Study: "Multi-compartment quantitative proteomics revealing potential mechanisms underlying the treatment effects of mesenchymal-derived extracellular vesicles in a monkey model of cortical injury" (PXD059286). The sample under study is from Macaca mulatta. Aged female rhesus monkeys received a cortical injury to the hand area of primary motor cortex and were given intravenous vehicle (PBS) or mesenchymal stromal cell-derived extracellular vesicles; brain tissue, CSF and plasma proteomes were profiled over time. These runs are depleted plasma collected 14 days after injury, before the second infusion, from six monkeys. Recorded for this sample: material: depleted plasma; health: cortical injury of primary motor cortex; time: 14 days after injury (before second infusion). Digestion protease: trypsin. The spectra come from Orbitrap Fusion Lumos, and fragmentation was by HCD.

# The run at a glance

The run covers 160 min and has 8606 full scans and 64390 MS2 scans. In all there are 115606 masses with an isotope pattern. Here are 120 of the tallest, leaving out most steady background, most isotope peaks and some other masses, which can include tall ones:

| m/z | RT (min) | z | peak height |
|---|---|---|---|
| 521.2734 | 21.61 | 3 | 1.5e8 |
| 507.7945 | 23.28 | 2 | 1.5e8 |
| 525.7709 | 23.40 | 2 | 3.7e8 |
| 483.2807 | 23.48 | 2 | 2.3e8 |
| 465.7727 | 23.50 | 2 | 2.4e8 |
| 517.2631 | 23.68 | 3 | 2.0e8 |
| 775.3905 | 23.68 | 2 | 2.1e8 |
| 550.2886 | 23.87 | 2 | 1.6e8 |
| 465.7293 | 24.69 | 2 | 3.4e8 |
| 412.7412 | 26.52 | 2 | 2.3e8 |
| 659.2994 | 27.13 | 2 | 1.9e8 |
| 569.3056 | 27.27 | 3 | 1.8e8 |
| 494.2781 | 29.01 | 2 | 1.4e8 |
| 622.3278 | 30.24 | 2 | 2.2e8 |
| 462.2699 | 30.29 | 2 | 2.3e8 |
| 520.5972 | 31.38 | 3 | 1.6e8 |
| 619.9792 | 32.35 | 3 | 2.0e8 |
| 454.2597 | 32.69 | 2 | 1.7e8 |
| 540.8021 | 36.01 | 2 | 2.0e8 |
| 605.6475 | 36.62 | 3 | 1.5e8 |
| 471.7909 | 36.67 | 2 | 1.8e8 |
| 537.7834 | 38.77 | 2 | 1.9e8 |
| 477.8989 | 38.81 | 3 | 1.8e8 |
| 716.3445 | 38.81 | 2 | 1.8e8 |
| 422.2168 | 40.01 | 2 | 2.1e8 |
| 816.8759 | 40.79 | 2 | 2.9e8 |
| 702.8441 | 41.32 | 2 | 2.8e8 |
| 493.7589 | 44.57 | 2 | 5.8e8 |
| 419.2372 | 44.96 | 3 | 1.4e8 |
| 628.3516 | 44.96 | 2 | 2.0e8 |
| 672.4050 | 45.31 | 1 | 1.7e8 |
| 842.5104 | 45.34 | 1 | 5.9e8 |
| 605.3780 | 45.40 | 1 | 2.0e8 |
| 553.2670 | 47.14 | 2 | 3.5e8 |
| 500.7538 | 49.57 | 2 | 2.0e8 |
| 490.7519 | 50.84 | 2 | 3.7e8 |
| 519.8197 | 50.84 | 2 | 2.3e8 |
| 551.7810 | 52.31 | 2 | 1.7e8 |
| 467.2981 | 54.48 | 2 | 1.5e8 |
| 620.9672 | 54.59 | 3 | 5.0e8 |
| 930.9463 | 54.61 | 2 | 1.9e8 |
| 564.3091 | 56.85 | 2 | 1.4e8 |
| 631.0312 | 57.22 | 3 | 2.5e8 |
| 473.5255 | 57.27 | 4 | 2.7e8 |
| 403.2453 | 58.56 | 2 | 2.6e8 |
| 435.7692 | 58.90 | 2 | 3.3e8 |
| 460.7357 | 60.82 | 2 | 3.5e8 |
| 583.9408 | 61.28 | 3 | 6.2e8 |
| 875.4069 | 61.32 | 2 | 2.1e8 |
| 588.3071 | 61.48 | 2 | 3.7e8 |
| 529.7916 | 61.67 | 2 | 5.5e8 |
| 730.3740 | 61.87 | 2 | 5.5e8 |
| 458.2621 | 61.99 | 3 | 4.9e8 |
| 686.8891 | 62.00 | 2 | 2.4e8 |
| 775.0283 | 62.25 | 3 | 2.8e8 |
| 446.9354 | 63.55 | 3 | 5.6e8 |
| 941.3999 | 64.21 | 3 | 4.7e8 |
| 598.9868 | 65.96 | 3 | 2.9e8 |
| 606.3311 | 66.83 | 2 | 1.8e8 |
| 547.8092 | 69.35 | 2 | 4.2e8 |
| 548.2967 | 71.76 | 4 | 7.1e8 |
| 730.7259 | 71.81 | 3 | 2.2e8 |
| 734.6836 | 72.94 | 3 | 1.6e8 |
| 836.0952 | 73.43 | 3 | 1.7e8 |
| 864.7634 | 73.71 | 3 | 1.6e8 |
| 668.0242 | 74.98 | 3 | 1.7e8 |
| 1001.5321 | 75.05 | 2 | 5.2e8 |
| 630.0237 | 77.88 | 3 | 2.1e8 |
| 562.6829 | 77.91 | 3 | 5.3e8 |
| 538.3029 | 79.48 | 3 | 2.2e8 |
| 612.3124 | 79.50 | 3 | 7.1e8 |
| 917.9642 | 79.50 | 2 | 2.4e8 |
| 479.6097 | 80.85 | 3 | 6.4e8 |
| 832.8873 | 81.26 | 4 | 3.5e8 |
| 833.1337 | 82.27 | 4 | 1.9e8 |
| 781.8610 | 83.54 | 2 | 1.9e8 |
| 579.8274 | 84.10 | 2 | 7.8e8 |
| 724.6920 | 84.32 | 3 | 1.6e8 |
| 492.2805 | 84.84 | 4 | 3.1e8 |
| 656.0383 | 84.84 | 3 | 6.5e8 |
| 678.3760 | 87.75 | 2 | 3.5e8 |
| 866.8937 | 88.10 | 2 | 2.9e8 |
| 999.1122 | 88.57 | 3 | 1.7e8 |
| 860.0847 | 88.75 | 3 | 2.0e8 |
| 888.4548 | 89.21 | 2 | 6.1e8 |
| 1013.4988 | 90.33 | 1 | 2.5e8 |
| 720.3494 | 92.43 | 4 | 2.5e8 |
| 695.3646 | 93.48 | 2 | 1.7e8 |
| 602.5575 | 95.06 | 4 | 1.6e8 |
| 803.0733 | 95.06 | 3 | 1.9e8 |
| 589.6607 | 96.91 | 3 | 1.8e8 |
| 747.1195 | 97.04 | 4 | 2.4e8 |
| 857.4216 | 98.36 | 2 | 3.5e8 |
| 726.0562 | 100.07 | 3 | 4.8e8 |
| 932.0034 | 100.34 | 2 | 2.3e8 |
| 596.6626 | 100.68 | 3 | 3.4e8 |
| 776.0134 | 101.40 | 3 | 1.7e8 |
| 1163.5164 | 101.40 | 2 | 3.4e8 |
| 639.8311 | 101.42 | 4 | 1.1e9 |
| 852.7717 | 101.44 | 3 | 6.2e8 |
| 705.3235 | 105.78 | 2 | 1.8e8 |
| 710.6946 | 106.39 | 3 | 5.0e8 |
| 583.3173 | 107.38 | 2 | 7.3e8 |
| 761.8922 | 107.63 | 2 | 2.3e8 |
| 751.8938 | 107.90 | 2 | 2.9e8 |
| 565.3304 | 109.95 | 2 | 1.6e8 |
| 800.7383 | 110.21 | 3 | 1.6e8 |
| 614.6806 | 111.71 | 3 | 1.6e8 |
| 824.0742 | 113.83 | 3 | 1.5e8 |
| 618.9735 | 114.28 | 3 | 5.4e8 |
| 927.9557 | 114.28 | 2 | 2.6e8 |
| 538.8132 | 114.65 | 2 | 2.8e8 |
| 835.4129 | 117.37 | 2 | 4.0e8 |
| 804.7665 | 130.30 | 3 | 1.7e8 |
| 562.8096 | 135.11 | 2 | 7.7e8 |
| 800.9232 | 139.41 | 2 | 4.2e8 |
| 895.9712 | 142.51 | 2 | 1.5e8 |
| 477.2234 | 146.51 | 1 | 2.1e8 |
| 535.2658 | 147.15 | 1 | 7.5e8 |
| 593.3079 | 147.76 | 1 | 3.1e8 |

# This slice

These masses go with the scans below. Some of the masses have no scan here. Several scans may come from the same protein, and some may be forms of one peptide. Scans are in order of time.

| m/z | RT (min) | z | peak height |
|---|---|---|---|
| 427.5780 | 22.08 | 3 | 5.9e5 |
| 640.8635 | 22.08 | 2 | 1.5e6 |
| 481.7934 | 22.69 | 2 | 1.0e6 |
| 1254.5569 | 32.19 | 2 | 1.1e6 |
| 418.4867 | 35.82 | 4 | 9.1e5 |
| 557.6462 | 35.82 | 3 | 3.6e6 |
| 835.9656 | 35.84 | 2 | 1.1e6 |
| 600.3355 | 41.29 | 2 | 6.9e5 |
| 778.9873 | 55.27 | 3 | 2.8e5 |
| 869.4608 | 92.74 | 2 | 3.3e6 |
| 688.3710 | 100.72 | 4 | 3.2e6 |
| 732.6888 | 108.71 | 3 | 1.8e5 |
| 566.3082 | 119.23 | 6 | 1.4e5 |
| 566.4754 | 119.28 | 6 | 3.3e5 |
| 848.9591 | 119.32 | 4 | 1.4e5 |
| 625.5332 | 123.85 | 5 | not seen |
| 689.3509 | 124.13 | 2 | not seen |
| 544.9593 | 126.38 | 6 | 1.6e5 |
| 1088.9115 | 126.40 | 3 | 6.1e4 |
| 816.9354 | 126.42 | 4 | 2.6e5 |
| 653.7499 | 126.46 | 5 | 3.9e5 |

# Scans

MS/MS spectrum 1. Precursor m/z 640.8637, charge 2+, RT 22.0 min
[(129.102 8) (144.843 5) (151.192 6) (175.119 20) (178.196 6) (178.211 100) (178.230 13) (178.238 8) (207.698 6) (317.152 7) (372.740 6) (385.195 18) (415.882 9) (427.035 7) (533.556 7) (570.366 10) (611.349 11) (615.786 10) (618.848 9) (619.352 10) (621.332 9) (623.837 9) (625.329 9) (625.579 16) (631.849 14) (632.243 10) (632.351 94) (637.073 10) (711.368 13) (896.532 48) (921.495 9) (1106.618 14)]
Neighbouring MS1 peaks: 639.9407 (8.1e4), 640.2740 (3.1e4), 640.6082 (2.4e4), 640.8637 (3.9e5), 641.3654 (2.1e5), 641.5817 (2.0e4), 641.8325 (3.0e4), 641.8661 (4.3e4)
Call: NNRPTQPLKGR - 0.90
Peak labels:
- 175.119: y1
- 385.195: b3
- 570.366: y5
- 631.849: precursor-H2O^2
- 632.351: precursor-NH3^2
- 896.532: y8
- 921.495: b8
- 1106.618: b10

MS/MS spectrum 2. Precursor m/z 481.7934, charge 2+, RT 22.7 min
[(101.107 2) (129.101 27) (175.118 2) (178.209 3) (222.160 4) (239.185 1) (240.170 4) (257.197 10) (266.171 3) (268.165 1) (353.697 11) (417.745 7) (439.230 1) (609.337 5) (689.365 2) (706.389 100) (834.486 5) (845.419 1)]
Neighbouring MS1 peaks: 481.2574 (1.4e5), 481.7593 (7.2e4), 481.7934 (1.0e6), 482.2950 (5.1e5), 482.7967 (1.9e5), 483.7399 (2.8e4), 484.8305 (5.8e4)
Call: KKPGIYTR - 0.99
Peak labels:
- 101.107: a1
- 175.118: y1
- 239.185: b2-H2O
- 240.170: b2-NH3
- 257.197: b2
- 268.165: internal PGI
- 353.697: y6^2
- 417.745: y7^2
- 439.230: y3
- 609.337: y5
- 689.365: y6-NH3
- 706.389: y6
- 834.486: y7

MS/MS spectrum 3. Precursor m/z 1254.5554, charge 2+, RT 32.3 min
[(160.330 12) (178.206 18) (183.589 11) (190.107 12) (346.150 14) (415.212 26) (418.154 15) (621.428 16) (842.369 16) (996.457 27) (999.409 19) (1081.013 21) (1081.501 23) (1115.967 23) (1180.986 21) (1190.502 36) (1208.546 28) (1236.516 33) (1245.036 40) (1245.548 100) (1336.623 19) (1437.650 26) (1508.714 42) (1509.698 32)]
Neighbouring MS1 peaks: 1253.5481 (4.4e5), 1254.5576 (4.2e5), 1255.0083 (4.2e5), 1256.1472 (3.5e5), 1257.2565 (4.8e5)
Call: none found

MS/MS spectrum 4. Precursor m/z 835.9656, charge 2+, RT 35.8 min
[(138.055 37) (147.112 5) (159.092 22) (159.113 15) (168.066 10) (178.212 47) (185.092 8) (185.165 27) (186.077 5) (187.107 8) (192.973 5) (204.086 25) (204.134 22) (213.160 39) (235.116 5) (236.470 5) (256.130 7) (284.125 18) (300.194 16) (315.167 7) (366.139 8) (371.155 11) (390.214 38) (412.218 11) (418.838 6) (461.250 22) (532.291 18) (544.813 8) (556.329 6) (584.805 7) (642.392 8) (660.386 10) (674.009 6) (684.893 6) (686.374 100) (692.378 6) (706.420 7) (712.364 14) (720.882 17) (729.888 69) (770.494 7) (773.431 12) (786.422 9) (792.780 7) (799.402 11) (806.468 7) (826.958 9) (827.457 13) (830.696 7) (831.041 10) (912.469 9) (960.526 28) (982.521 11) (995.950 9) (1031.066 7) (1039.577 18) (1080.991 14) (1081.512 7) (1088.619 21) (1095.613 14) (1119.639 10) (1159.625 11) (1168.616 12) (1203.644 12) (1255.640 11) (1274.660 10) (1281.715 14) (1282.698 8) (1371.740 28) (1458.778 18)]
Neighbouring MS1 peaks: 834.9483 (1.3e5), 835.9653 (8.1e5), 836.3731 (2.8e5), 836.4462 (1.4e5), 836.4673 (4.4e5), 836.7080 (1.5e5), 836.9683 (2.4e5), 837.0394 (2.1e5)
Call: VLSPADKSNVKAAWGK - 0.99
Peak labels:
- 147.112: y1
- 159.092: immonium W
- 185.092: internal SP
- 185.165: a2
- 187.107: y2-NH3
- 204.134: y2
- 213.160: b2
- 256.130: internal SPA
- 284.125: internal PAD
- 300.194: b3
- 315.167: internal ADK
- 371.155: internal SPAD
- 390.214: y3
- 412.218: internal PADK
- 461.250: y4
- 532.291: y5
- 544.813: y10^2
- 660.386: y6
- 686.374: y13^2
- 720.882: y14-H2O^2
- 729.888: y14^2
- 786.422: y15^2
- 826.958: precursor-H2O^2
- 827.457: precursor-NH3^2
- 912.469: b9
- 960.526: y9
- 1088.619: y10
- 1203.644: y11
- 1281.715: b13
- 1371.740: y13
- 1458.778: y14

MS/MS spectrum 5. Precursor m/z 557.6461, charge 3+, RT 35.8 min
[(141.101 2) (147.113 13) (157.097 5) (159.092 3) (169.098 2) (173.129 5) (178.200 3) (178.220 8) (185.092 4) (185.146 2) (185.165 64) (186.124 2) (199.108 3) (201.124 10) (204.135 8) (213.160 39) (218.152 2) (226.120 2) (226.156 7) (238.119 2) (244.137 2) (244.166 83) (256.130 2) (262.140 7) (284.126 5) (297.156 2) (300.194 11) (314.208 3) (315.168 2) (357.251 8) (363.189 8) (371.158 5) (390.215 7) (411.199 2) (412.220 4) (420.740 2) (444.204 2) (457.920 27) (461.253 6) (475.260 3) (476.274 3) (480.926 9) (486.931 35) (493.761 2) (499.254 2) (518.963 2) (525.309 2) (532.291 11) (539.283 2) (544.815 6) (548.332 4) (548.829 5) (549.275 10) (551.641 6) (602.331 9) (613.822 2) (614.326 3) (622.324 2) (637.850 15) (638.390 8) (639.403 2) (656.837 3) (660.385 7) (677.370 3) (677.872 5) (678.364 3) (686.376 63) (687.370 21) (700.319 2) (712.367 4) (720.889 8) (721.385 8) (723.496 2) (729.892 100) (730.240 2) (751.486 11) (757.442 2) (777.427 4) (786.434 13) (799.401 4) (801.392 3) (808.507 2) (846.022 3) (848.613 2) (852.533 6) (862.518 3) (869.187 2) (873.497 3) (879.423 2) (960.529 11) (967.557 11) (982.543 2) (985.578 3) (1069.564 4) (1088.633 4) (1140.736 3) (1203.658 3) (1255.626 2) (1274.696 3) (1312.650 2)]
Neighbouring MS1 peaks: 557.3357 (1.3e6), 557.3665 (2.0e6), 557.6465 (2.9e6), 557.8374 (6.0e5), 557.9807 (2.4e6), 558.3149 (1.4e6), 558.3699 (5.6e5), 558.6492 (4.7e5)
The same neutral mass as scan 4, in a different charge state and at about the same time. The peaks in common include that scan's y6, y9, y10, y10^2, y11, y13^2, y14^2 and y15^2.
Call: VLSPADKSNVKAAWGK - 0.99
Peak labels:
- 141.101: internal PA-CO
- 147.113: y1
- 157.097: internal SP-CO
- 159.092: immonium W
- 169.098: internal PA
- 173.129: internal LS-CO
- 185.092: internal SP
- 185.165: a2
- 186.124: y2-H2O
- 201.124: internal LS
- 204.135: y2
- 213.160: b2
- 238.119: internal SPA-H2O
- 256.130: internal SPA
- 284.126: internal PAD
- 300.194: b3
- 315.168: internal ADK
- 371.158: internal SPAD
- 390.215: y3
- 412.220: internal PADK
- 457.920: y13^3
- 461.253: y4
- 486.931: y14^3
- 499.254: internal PADKS
- 532.291: y5
- 544.815: y10^2
- 551.641: precursor-H2O^3
- 602.331: y11^2
- 637.850: y12^2
- 660.385: y6
- 677.370: y13-H2O^2
- 677.872: y13-H2O^2 isotope
- 686.376: y13^2
- 720.889: y14-H2O^2
- 721.385: y14-NH3^2
- 729.892: y14^2
- 777.427: y15-H2O^2
- 786.434: y15^2
- 873.497: y8
- 960.529: y9
- 1088.633: y10
- 1203.658: y11
- 1274.696: y12

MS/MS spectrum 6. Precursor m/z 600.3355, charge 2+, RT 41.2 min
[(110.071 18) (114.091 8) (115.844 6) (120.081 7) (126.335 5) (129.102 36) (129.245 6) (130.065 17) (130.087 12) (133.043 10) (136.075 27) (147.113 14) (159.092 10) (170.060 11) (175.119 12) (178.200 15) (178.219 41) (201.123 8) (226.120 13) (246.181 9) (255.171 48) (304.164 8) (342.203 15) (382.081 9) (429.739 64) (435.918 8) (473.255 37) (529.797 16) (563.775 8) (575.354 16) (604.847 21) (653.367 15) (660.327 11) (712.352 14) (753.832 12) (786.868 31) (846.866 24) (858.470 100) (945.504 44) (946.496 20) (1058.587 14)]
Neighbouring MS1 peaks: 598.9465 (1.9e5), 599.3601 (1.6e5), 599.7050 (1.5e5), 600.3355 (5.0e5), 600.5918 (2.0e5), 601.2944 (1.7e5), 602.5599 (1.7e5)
Call: (ac)-VLSPADKSNVK - 0.99
Peak labels:
- 114.091: a1
- 129.102: y1-H2O
- 130.087: y1-NH3
- 147.113: y1
- 201.123: internal LS
- 246.181: y2
- 255.171: b2
- 342.203: b3
- 429.739: y8^2
- 473.255: y9^2
- 529.797: y10^2
- 575.354: y5
- 858.470: y8
- 945.504: y9
- 1058.587: y10

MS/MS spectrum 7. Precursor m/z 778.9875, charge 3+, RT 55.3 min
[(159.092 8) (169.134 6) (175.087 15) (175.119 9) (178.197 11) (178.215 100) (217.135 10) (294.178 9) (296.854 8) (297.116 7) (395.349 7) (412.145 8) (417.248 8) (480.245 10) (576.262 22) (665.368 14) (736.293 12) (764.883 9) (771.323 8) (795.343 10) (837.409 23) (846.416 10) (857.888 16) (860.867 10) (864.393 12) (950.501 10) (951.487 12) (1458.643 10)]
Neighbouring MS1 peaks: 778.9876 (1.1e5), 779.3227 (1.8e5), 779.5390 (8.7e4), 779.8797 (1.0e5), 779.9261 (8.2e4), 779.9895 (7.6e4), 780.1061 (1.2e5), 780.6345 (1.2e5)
Call: not identified

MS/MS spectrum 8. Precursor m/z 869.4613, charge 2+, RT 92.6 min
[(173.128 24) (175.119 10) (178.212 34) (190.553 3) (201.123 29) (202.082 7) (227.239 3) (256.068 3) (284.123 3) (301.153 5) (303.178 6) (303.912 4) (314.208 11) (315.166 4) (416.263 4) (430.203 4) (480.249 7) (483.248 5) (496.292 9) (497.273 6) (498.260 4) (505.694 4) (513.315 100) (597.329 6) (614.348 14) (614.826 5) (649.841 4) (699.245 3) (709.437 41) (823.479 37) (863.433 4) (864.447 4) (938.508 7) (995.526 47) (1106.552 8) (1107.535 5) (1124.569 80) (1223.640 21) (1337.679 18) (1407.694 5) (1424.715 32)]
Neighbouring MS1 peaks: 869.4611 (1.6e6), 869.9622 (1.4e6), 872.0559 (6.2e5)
Call: SLLSNVEGDNPVPIQR - 0.99
Peak labels:
- 173.128: a2
- 175.119: y1
- 201.123: b2
- 202.082: internal SN
- 301.153: internal SNV
- 303.178: y2
- 314.208: b3
- 315.166: internal LSN
- 416.263: y3
- 496.292: y4-NH3
- 497.273: b5-H2O
- 513.315: y4
- 597.329: b6-NH3
- 614.348: b6
- 709.437: y6
- 823.479: y7
- 938.508: y8
- 995.526: y9
- 1106.552: y10-H2O
- 1107.535: y10-NH3
- 1124.569: y10
- 1223.640: y11
- 1337.679: y12
- 1407.694: y13-NH3
- 1424.715: y13

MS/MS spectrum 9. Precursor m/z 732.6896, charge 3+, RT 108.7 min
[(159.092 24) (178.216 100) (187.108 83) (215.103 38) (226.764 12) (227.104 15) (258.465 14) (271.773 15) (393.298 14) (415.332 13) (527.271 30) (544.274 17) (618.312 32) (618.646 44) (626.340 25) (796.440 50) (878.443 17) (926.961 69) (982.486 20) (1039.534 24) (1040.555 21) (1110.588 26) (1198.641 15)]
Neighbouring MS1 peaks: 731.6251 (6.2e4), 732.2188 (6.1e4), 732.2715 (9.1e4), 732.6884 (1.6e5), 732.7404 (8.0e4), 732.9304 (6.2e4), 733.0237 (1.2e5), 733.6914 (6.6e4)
Call: DVEPGTLC(cam)DVAGWGIVSHAGR - 0.90
Peak labels:
- 159.092: immonium W
- 187.108: a2
- 215.103: b2
- 227.104: internal EP
- 527.271: y5
- 618.312: y18^3
- 618.646: y18^3 isotope
- 626.340: y6
- 796.440: y8
- 878.443: y17^2
- 926.961: y18^2
- 982.486: y19-H2O^2
- 1039.534: y10
- 1110.588: y11

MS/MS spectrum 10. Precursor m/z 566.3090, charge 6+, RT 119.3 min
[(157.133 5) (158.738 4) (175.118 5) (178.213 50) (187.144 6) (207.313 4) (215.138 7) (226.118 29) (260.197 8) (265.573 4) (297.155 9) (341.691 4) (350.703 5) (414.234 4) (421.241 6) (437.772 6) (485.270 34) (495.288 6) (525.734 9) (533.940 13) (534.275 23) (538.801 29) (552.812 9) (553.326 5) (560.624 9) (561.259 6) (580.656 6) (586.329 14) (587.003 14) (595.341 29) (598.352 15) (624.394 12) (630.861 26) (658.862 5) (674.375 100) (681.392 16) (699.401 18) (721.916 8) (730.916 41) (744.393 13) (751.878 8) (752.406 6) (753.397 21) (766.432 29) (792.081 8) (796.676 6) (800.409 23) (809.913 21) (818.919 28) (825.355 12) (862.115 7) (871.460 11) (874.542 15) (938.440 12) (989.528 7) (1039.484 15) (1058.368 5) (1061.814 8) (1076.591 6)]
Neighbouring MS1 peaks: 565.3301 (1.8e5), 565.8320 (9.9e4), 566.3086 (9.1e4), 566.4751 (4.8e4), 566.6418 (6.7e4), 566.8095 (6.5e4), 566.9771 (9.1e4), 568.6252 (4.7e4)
Call: KVADALTLAVGHVDDMPQALSALSDLHAHKLR - 0.99
Peak labels:
- 175.118: y1
- 187.144: internal LT-CO
- 215.138: internal LT
- 226.118: internal PQ
- 297.155: internal PQA
- 341.691: b7-NH3^2
- 414.234: b4
- 437.772: y7^2
- 485.270: b5
- 495.288: y8^2
- 538.801: y9^2
- 586.329: y16^3
- 595.341: y10^2
- 598.352: b6
- 624.394: y5
- 630.861: y11^2
- 674.375: y12^2
- 681.392: b7-H2O
- 699.401: b7
- 721.916: y13-H2O^2
- 730.916: y13^2
- 744.393: b15-H2O^2
- 753.397: b15^2
- 766.432: y14^2
- 809.913: b16-H2O^2
- 818.919: b16^2
- 874.542: y7
- 1076.591: y9

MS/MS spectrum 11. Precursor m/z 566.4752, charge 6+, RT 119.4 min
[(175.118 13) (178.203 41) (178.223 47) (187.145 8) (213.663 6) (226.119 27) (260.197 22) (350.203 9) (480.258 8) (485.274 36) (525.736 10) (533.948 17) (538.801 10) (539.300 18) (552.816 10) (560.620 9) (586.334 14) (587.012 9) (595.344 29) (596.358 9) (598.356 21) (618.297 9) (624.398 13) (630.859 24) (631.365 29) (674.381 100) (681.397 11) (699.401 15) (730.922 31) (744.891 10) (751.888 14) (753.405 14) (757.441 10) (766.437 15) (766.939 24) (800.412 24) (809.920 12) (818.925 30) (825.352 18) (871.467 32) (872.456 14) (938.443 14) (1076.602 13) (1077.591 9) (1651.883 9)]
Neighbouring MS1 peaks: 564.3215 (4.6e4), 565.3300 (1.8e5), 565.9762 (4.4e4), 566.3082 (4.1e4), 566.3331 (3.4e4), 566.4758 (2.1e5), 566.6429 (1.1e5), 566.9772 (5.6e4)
Call: KVADALTLAVGHVDDMPQALSALSDLHAHKLR at M+1 - 0.90
Peak labels:
- 175.118: y1
- 226.119: internal PQ
- 350.203: b7^2
- 485.274: b5
- 538.801: y9^2
- 539.300: y9^2 isotope
- 586.334: y16^3
- 595.344: y10^2
- 598.356: b6
- 624.398: y5
- 630.859: y11^2
- 631.365: y11^2 isotope
- 674.381: y12^2
- 681.397: b7-H2O
- 699.401: b7
- 730.922: y13^2
- 744.891: b15-NH3^2
- 753.405: b15^2
- 757.441: y14-H2O^2
- 766.437: y14^2
- 766.939: y14^2 isotope
- 809.920: b16-H2O^2
- 818.925: b16^2
- 1076.602: y9

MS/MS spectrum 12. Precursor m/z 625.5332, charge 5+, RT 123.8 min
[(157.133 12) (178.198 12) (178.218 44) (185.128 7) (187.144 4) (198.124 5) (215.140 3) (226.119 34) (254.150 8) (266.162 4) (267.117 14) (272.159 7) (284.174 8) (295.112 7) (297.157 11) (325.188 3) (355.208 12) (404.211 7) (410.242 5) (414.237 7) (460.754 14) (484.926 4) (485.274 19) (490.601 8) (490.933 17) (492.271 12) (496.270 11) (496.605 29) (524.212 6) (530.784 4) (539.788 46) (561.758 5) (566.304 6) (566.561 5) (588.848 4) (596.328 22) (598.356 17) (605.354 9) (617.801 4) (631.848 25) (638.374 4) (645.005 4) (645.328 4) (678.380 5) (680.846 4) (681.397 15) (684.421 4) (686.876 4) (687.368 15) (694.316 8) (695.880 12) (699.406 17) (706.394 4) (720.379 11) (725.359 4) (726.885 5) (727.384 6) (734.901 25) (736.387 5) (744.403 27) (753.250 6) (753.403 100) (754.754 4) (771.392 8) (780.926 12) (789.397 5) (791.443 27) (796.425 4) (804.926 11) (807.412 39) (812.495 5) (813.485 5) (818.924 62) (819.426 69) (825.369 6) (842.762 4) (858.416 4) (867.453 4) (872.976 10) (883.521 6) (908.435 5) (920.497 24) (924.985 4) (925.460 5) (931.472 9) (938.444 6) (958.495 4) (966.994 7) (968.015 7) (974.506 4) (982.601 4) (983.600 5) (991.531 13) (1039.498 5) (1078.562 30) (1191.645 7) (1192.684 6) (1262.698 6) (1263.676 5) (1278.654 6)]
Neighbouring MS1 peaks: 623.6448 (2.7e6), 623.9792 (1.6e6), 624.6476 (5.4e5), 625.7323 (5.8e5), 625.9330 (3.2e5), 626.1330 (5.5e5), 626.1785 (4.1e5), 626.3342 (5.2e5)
Against scan 10, the neutral mass is about 269.18 Da lighter. Shared peaks include scan 10's b4, b5, b6, b7, b15^2 and b16^2. Moved by the same mass, divided by the ion's charge: that scan's y5 to 355.208 (y3 here), y7 to 605.354 (y5 here), y9 to 807.412 (y7 here), y9^2 to 404.211 (y7^2 here), y10^2 to 460.754 (y8^2 here).
Call: KVADALTLAVGHVDDMPQALSALSDLHAHK - 0.99
Peak labels:
- 157.133: internal AL-CO
- 185.128: internal AL
- 187.144: internal LT-CO
- 198.124: internal PQ-CO
- 215.140: internal LT
- 226.119: internal PQ
- 254.150: internal ALS-H2O
- 266.162: y2-H2O
- 272.159: internal ALS
- 284.174: y2
- 297.157: internal PQA
- 355.208: y3
- 404.211: y7^2
- 410.242: internal PQAL
- 414.237: b4
- 460.754: y8^2
- 485.274: b5
- 492.271: y4
- 496.270: y9^2
- 496.605: y14^3
- 530.784: y10-H2O^2
- 539.788: y10^2
- 588.848: b12^2
- 596.328: y11^2
- 598.356: b6
- 605.354: y5
- 631.848: y12^2
- 638.374: b13^2
- 645.005: b19^3
- 681.397: b7-H2O
- 686.876: b14-H2O^2
- 687.368: b14-NH3^2
- 695.880: b14^2
- 699.406: b7
- 720.379: y6
- 744.403: y14^2
- 753.403: b15^2
- 771.392: y22^3
- 789.397: y7-H2O
- 807.412: y7
- 812.495: b8
- 818.924: b16^2
- 819.426: b16^2 isotope
- 842.762: y24^3
- 858.416: y16-H2O^2
- 867.453: b17^2
- 883.521: b9
- 920.497: y8
- 931.472: b18^2
- 958.495: b19-NH3^2
- 966.994: b19^2
- 974.506: y9-NH3
- 982.601: b10
- 991.531: y9
- 1078.562: y10
- 1191.645: y11
- 1262.698: y12

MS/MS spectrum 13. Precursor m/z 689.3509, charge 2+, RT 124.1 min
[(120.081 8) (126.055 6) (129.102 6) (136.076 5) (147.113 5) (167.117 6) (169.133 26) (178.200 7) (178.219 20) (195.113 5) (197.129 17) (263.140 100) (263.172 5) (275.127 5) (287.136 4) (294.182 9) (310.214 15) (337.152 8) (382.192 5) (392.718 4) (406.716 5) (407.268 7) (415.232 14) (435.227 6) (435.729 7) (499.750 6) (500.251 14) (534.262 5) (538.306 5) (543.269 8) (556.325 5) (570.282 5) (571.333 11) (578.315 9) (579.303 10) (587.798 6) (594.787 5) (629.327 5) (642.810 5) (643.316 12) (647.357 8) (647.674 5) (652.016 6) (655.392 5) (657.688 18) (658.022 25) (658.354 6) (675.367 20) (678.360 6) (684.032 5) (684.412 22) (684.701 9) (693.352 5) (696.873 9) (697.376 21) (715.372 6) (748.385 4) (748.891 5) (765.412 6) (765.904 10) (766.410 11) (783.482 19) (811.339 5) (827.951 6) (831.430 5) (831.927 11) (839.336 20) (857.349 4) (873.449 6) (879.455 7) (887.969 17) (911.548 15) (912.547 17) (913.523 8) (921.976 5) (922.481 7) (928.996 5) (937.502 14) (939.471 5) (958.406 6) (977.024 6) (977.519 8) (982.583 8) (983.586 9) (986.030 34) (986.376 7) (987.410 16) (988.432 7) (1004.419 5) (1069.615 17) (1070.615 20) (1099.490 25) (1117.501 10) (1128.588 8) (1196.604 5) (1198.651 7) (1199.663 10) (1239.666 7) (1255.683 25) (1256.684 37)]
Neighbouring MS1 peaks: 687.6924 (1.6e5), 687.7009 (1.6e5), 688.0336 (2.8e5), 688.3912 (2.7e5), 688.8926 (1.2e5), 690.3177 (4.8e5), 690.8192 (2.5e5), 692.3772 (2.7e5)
Call: unidentified

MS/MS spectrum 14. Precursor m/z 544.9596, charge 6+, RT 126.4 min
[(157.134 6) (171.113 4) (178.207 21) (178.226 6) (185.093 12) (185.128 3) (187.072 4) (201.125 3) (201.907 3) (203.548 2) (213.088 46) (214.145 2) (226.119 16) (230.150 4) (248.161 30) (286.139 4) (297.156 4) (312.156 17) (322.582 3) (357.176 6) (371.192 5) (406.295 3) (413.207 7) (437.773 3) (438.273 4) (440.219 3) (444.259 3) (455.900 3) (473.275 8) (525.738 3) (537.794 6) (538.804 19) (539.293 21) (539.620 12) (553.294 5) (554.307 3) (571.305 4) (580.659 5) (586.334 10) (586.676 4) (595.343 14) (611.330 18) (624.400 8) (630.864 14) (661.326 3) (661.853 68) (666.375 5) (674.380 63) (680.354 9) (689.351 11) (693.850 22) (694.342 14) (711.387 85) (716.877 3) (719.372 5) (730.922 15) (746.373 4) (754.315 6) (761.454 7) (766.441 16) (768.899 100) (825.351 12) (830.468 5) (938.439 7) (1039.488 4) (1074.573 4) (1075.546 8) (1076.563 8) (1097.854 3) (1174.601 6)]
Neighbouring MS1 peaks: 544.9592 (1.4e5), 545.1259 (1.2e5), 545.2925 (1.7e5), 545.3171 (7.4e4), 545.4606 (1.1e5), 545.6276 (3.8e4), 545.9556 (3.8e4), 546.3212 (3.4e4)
Against scan 10, this peptide measures about 128.10 Da lighter. Shared peaks include scan 10's y7^2, y9^2, y10^2, y11^2, y12^2, y13^2, y14^2 and y16^3. Moved by the same mass, divided by the ion's charge: scan 10's b4 to 286.139 (b3 here), b5 to 357.176 (b4 here), b7 to 571.305 (b6 here), b15^2 to 689.351 (b14^2 here).
Call: VADALTLAVGHVDDMPQALSALSDLHAHKLR - 0.99
Peak labels:
- 171.113: b2
- 286.139: b3
- 297.156: internal PQA
- 357.176: b4
- 371.192: internal ADAL
- 437.773: y7^2
- 538.804: y9^2
- 553.294: b6-H2O
- 571.305: b6
- 586.334: y16^3
- 595.343: y10^2
- 624.400: y5
- 630.864: y11^2
- 666.375: b7-H2O
- 674.380: y12^2
- 680.354: b14-H2O^2
- 689.351: b14^2
- 730.922: y13^2
- 761.454: y6
- 766.441: y14^2
- 830.468: y15^2

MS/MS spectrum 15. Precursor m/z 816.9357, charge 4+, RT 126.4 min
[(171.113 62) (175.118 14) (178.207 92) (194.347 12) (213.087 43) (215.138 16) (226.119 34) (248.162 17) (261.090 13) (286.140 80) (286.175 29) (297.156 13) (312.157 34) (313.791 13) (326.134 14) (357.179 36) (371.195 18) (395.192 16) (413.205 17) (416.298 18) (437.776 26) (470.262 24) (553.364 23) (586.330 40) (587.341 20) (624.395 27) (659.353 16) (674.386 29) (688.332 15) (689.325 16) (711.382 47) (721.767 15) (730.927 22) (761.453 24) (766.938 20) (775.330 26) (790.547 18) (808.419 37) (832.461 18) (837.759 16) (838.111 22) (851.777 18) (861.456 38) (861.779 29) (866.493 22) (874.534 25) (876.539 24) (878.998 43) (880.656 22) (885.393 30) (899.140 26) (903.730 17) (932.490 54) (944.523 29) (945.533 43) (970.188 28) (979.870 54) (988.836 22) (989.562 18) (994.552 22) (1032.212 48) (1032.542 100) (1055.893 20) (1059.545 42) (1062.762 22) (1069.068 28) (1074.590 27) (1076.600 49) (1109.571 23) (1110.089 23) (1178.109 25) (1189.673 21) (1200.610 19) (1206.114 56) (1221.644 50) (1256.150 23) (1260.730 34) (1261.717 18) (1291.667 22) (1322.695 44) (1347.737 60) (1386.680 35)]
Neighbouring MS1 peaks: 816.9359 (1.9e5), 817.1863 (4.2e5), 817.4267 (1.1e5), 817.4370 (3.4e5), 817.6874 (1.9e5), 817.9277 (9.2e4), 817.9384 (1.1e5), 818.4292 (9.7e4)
The same neutral mass as scan 14, in a different charge state and at about the same time. Shared peaks include that scan's b3, b4, y5, y6, y7^2, y12^2, y13^2 and y16^3.
Call: VADALTLAVGHVDDMPQALSALSDLHAHKLR - 0.99
Peak labels:
- 171.113: b2
- 175.118: y1
- 286.140: b3
- 286.175: internal ALT
- 297.156: internal PQA
- 357.179: b4
- 371.195: internal ADAL
- 416.298: y3
- 437.776: y7^2
- 470.262: b5
- 553.364: y4
- 586.330: y16^3
- 624.395: y5
- 674.386: y12^2
- 730.927: y13^2
- 761.453: y6
- 874.534: y7
- 878.998: y16^2
- 932.490: y26^3
- 944.523: y17^2
- 970.188: y27^3
- 989.562: y8
- 1032.212: y29^3
- 1032.542: y29^3 isotope
- 1055.893: y30^3
- 1059.545: y19^2
- 1076.600: y9
- 1189.673: y10
- 1206.114: y22^2
- 1260.730: y11
- 1347.737: y12

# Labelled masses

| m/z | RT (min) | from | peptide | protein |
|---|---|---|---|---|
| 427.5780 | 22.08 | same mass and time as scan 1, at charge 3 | NNRPTQPLKGR | CA1 |
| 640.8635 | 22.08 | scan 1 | NNRPTQPLKGR | CA1 |
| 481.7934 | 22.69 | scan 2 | KKPGIYTR | CFD |
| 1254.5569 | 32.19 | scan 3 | unknown | - |
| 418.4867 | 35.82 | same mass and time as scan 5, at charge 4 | VLSPADKSNVKAAWGK | a variant or close relative of HBA1 |
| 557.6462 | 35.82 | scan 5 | VLSPADKSNVKAAWGK | a variant or close relative of HBA1 |
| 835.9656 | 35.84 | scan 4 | VLSPADKSNVKAAWGK | a variant or close relative of HBA1 |
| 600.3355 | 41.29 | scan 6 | (ac)-VLSPADKSNVK | a variant or close relative of HBA1 |
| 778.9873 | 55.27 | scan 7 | unknown | - |
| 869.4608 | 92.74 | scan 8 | SLLSNVEGDNPVPIQR | a variant or close relative of CA1 |
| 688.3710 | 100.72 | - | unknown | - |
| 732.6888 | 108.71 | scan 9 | DVEPGTLC(cam)DVAGWGIVSHAGR | CFD |
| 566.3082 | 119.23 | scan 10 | KVADALTLAVGHVDDMPQALSALSDLHAHKLR | HBA1 (or a close relative) |
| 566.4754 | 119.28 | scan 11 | KVADALTLAVGHVDDMPQALSALSDLHAHKLR at M+1 | HBA1 (or a close relative) |
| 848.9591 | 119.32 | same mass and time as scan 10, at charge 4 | KVADALTLAVGHVDDMPQALSALSDLHAHKLR | HBA1 (or a close relative) |
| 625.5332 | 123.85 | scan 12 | KVADALTLAVGHVDDMPQALSALSDLHAHK | HBA1 (or a close relative) |
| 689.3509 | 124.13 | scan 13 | unknown | - |
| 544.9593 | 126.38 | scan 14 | VADALTLAVGHVDDMPQALSALSDLHAHKLR | HBA1 (or a close relative) |
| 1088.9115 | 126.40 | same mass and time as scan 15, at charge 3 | VADALTLAVGHVDDMPQALSALSDLHAHKLR | HBA1 (or a close relative) |
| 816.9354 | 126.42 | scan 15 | VADALTLAVGHVDDMPQALSALSDLHAHKLR | HBA1 (or a close relative) |
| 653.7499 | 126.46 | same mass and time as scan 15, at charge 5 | VADALTLAVGHVDDMPQALSALSDLHAHKLR | HBA1 (or a close relative) |

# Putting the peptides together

- Scans 1 and 8: 2 peptides of Carbonic anhydrase 1 (CA1, P00916) or of its close relatives.
- Scans 2 and 9: 2 peptides of Complement factor D (CFD, F6YBP7). These scans cover residues 148-168 and 240-247 of its 260 residues.
- Scans 4, 5, 6, 10, 11, 12, 14 and 15: 5 peptides of Hemoglobin subunit alpha (HBA1, I2CVH9) or of its close relatives.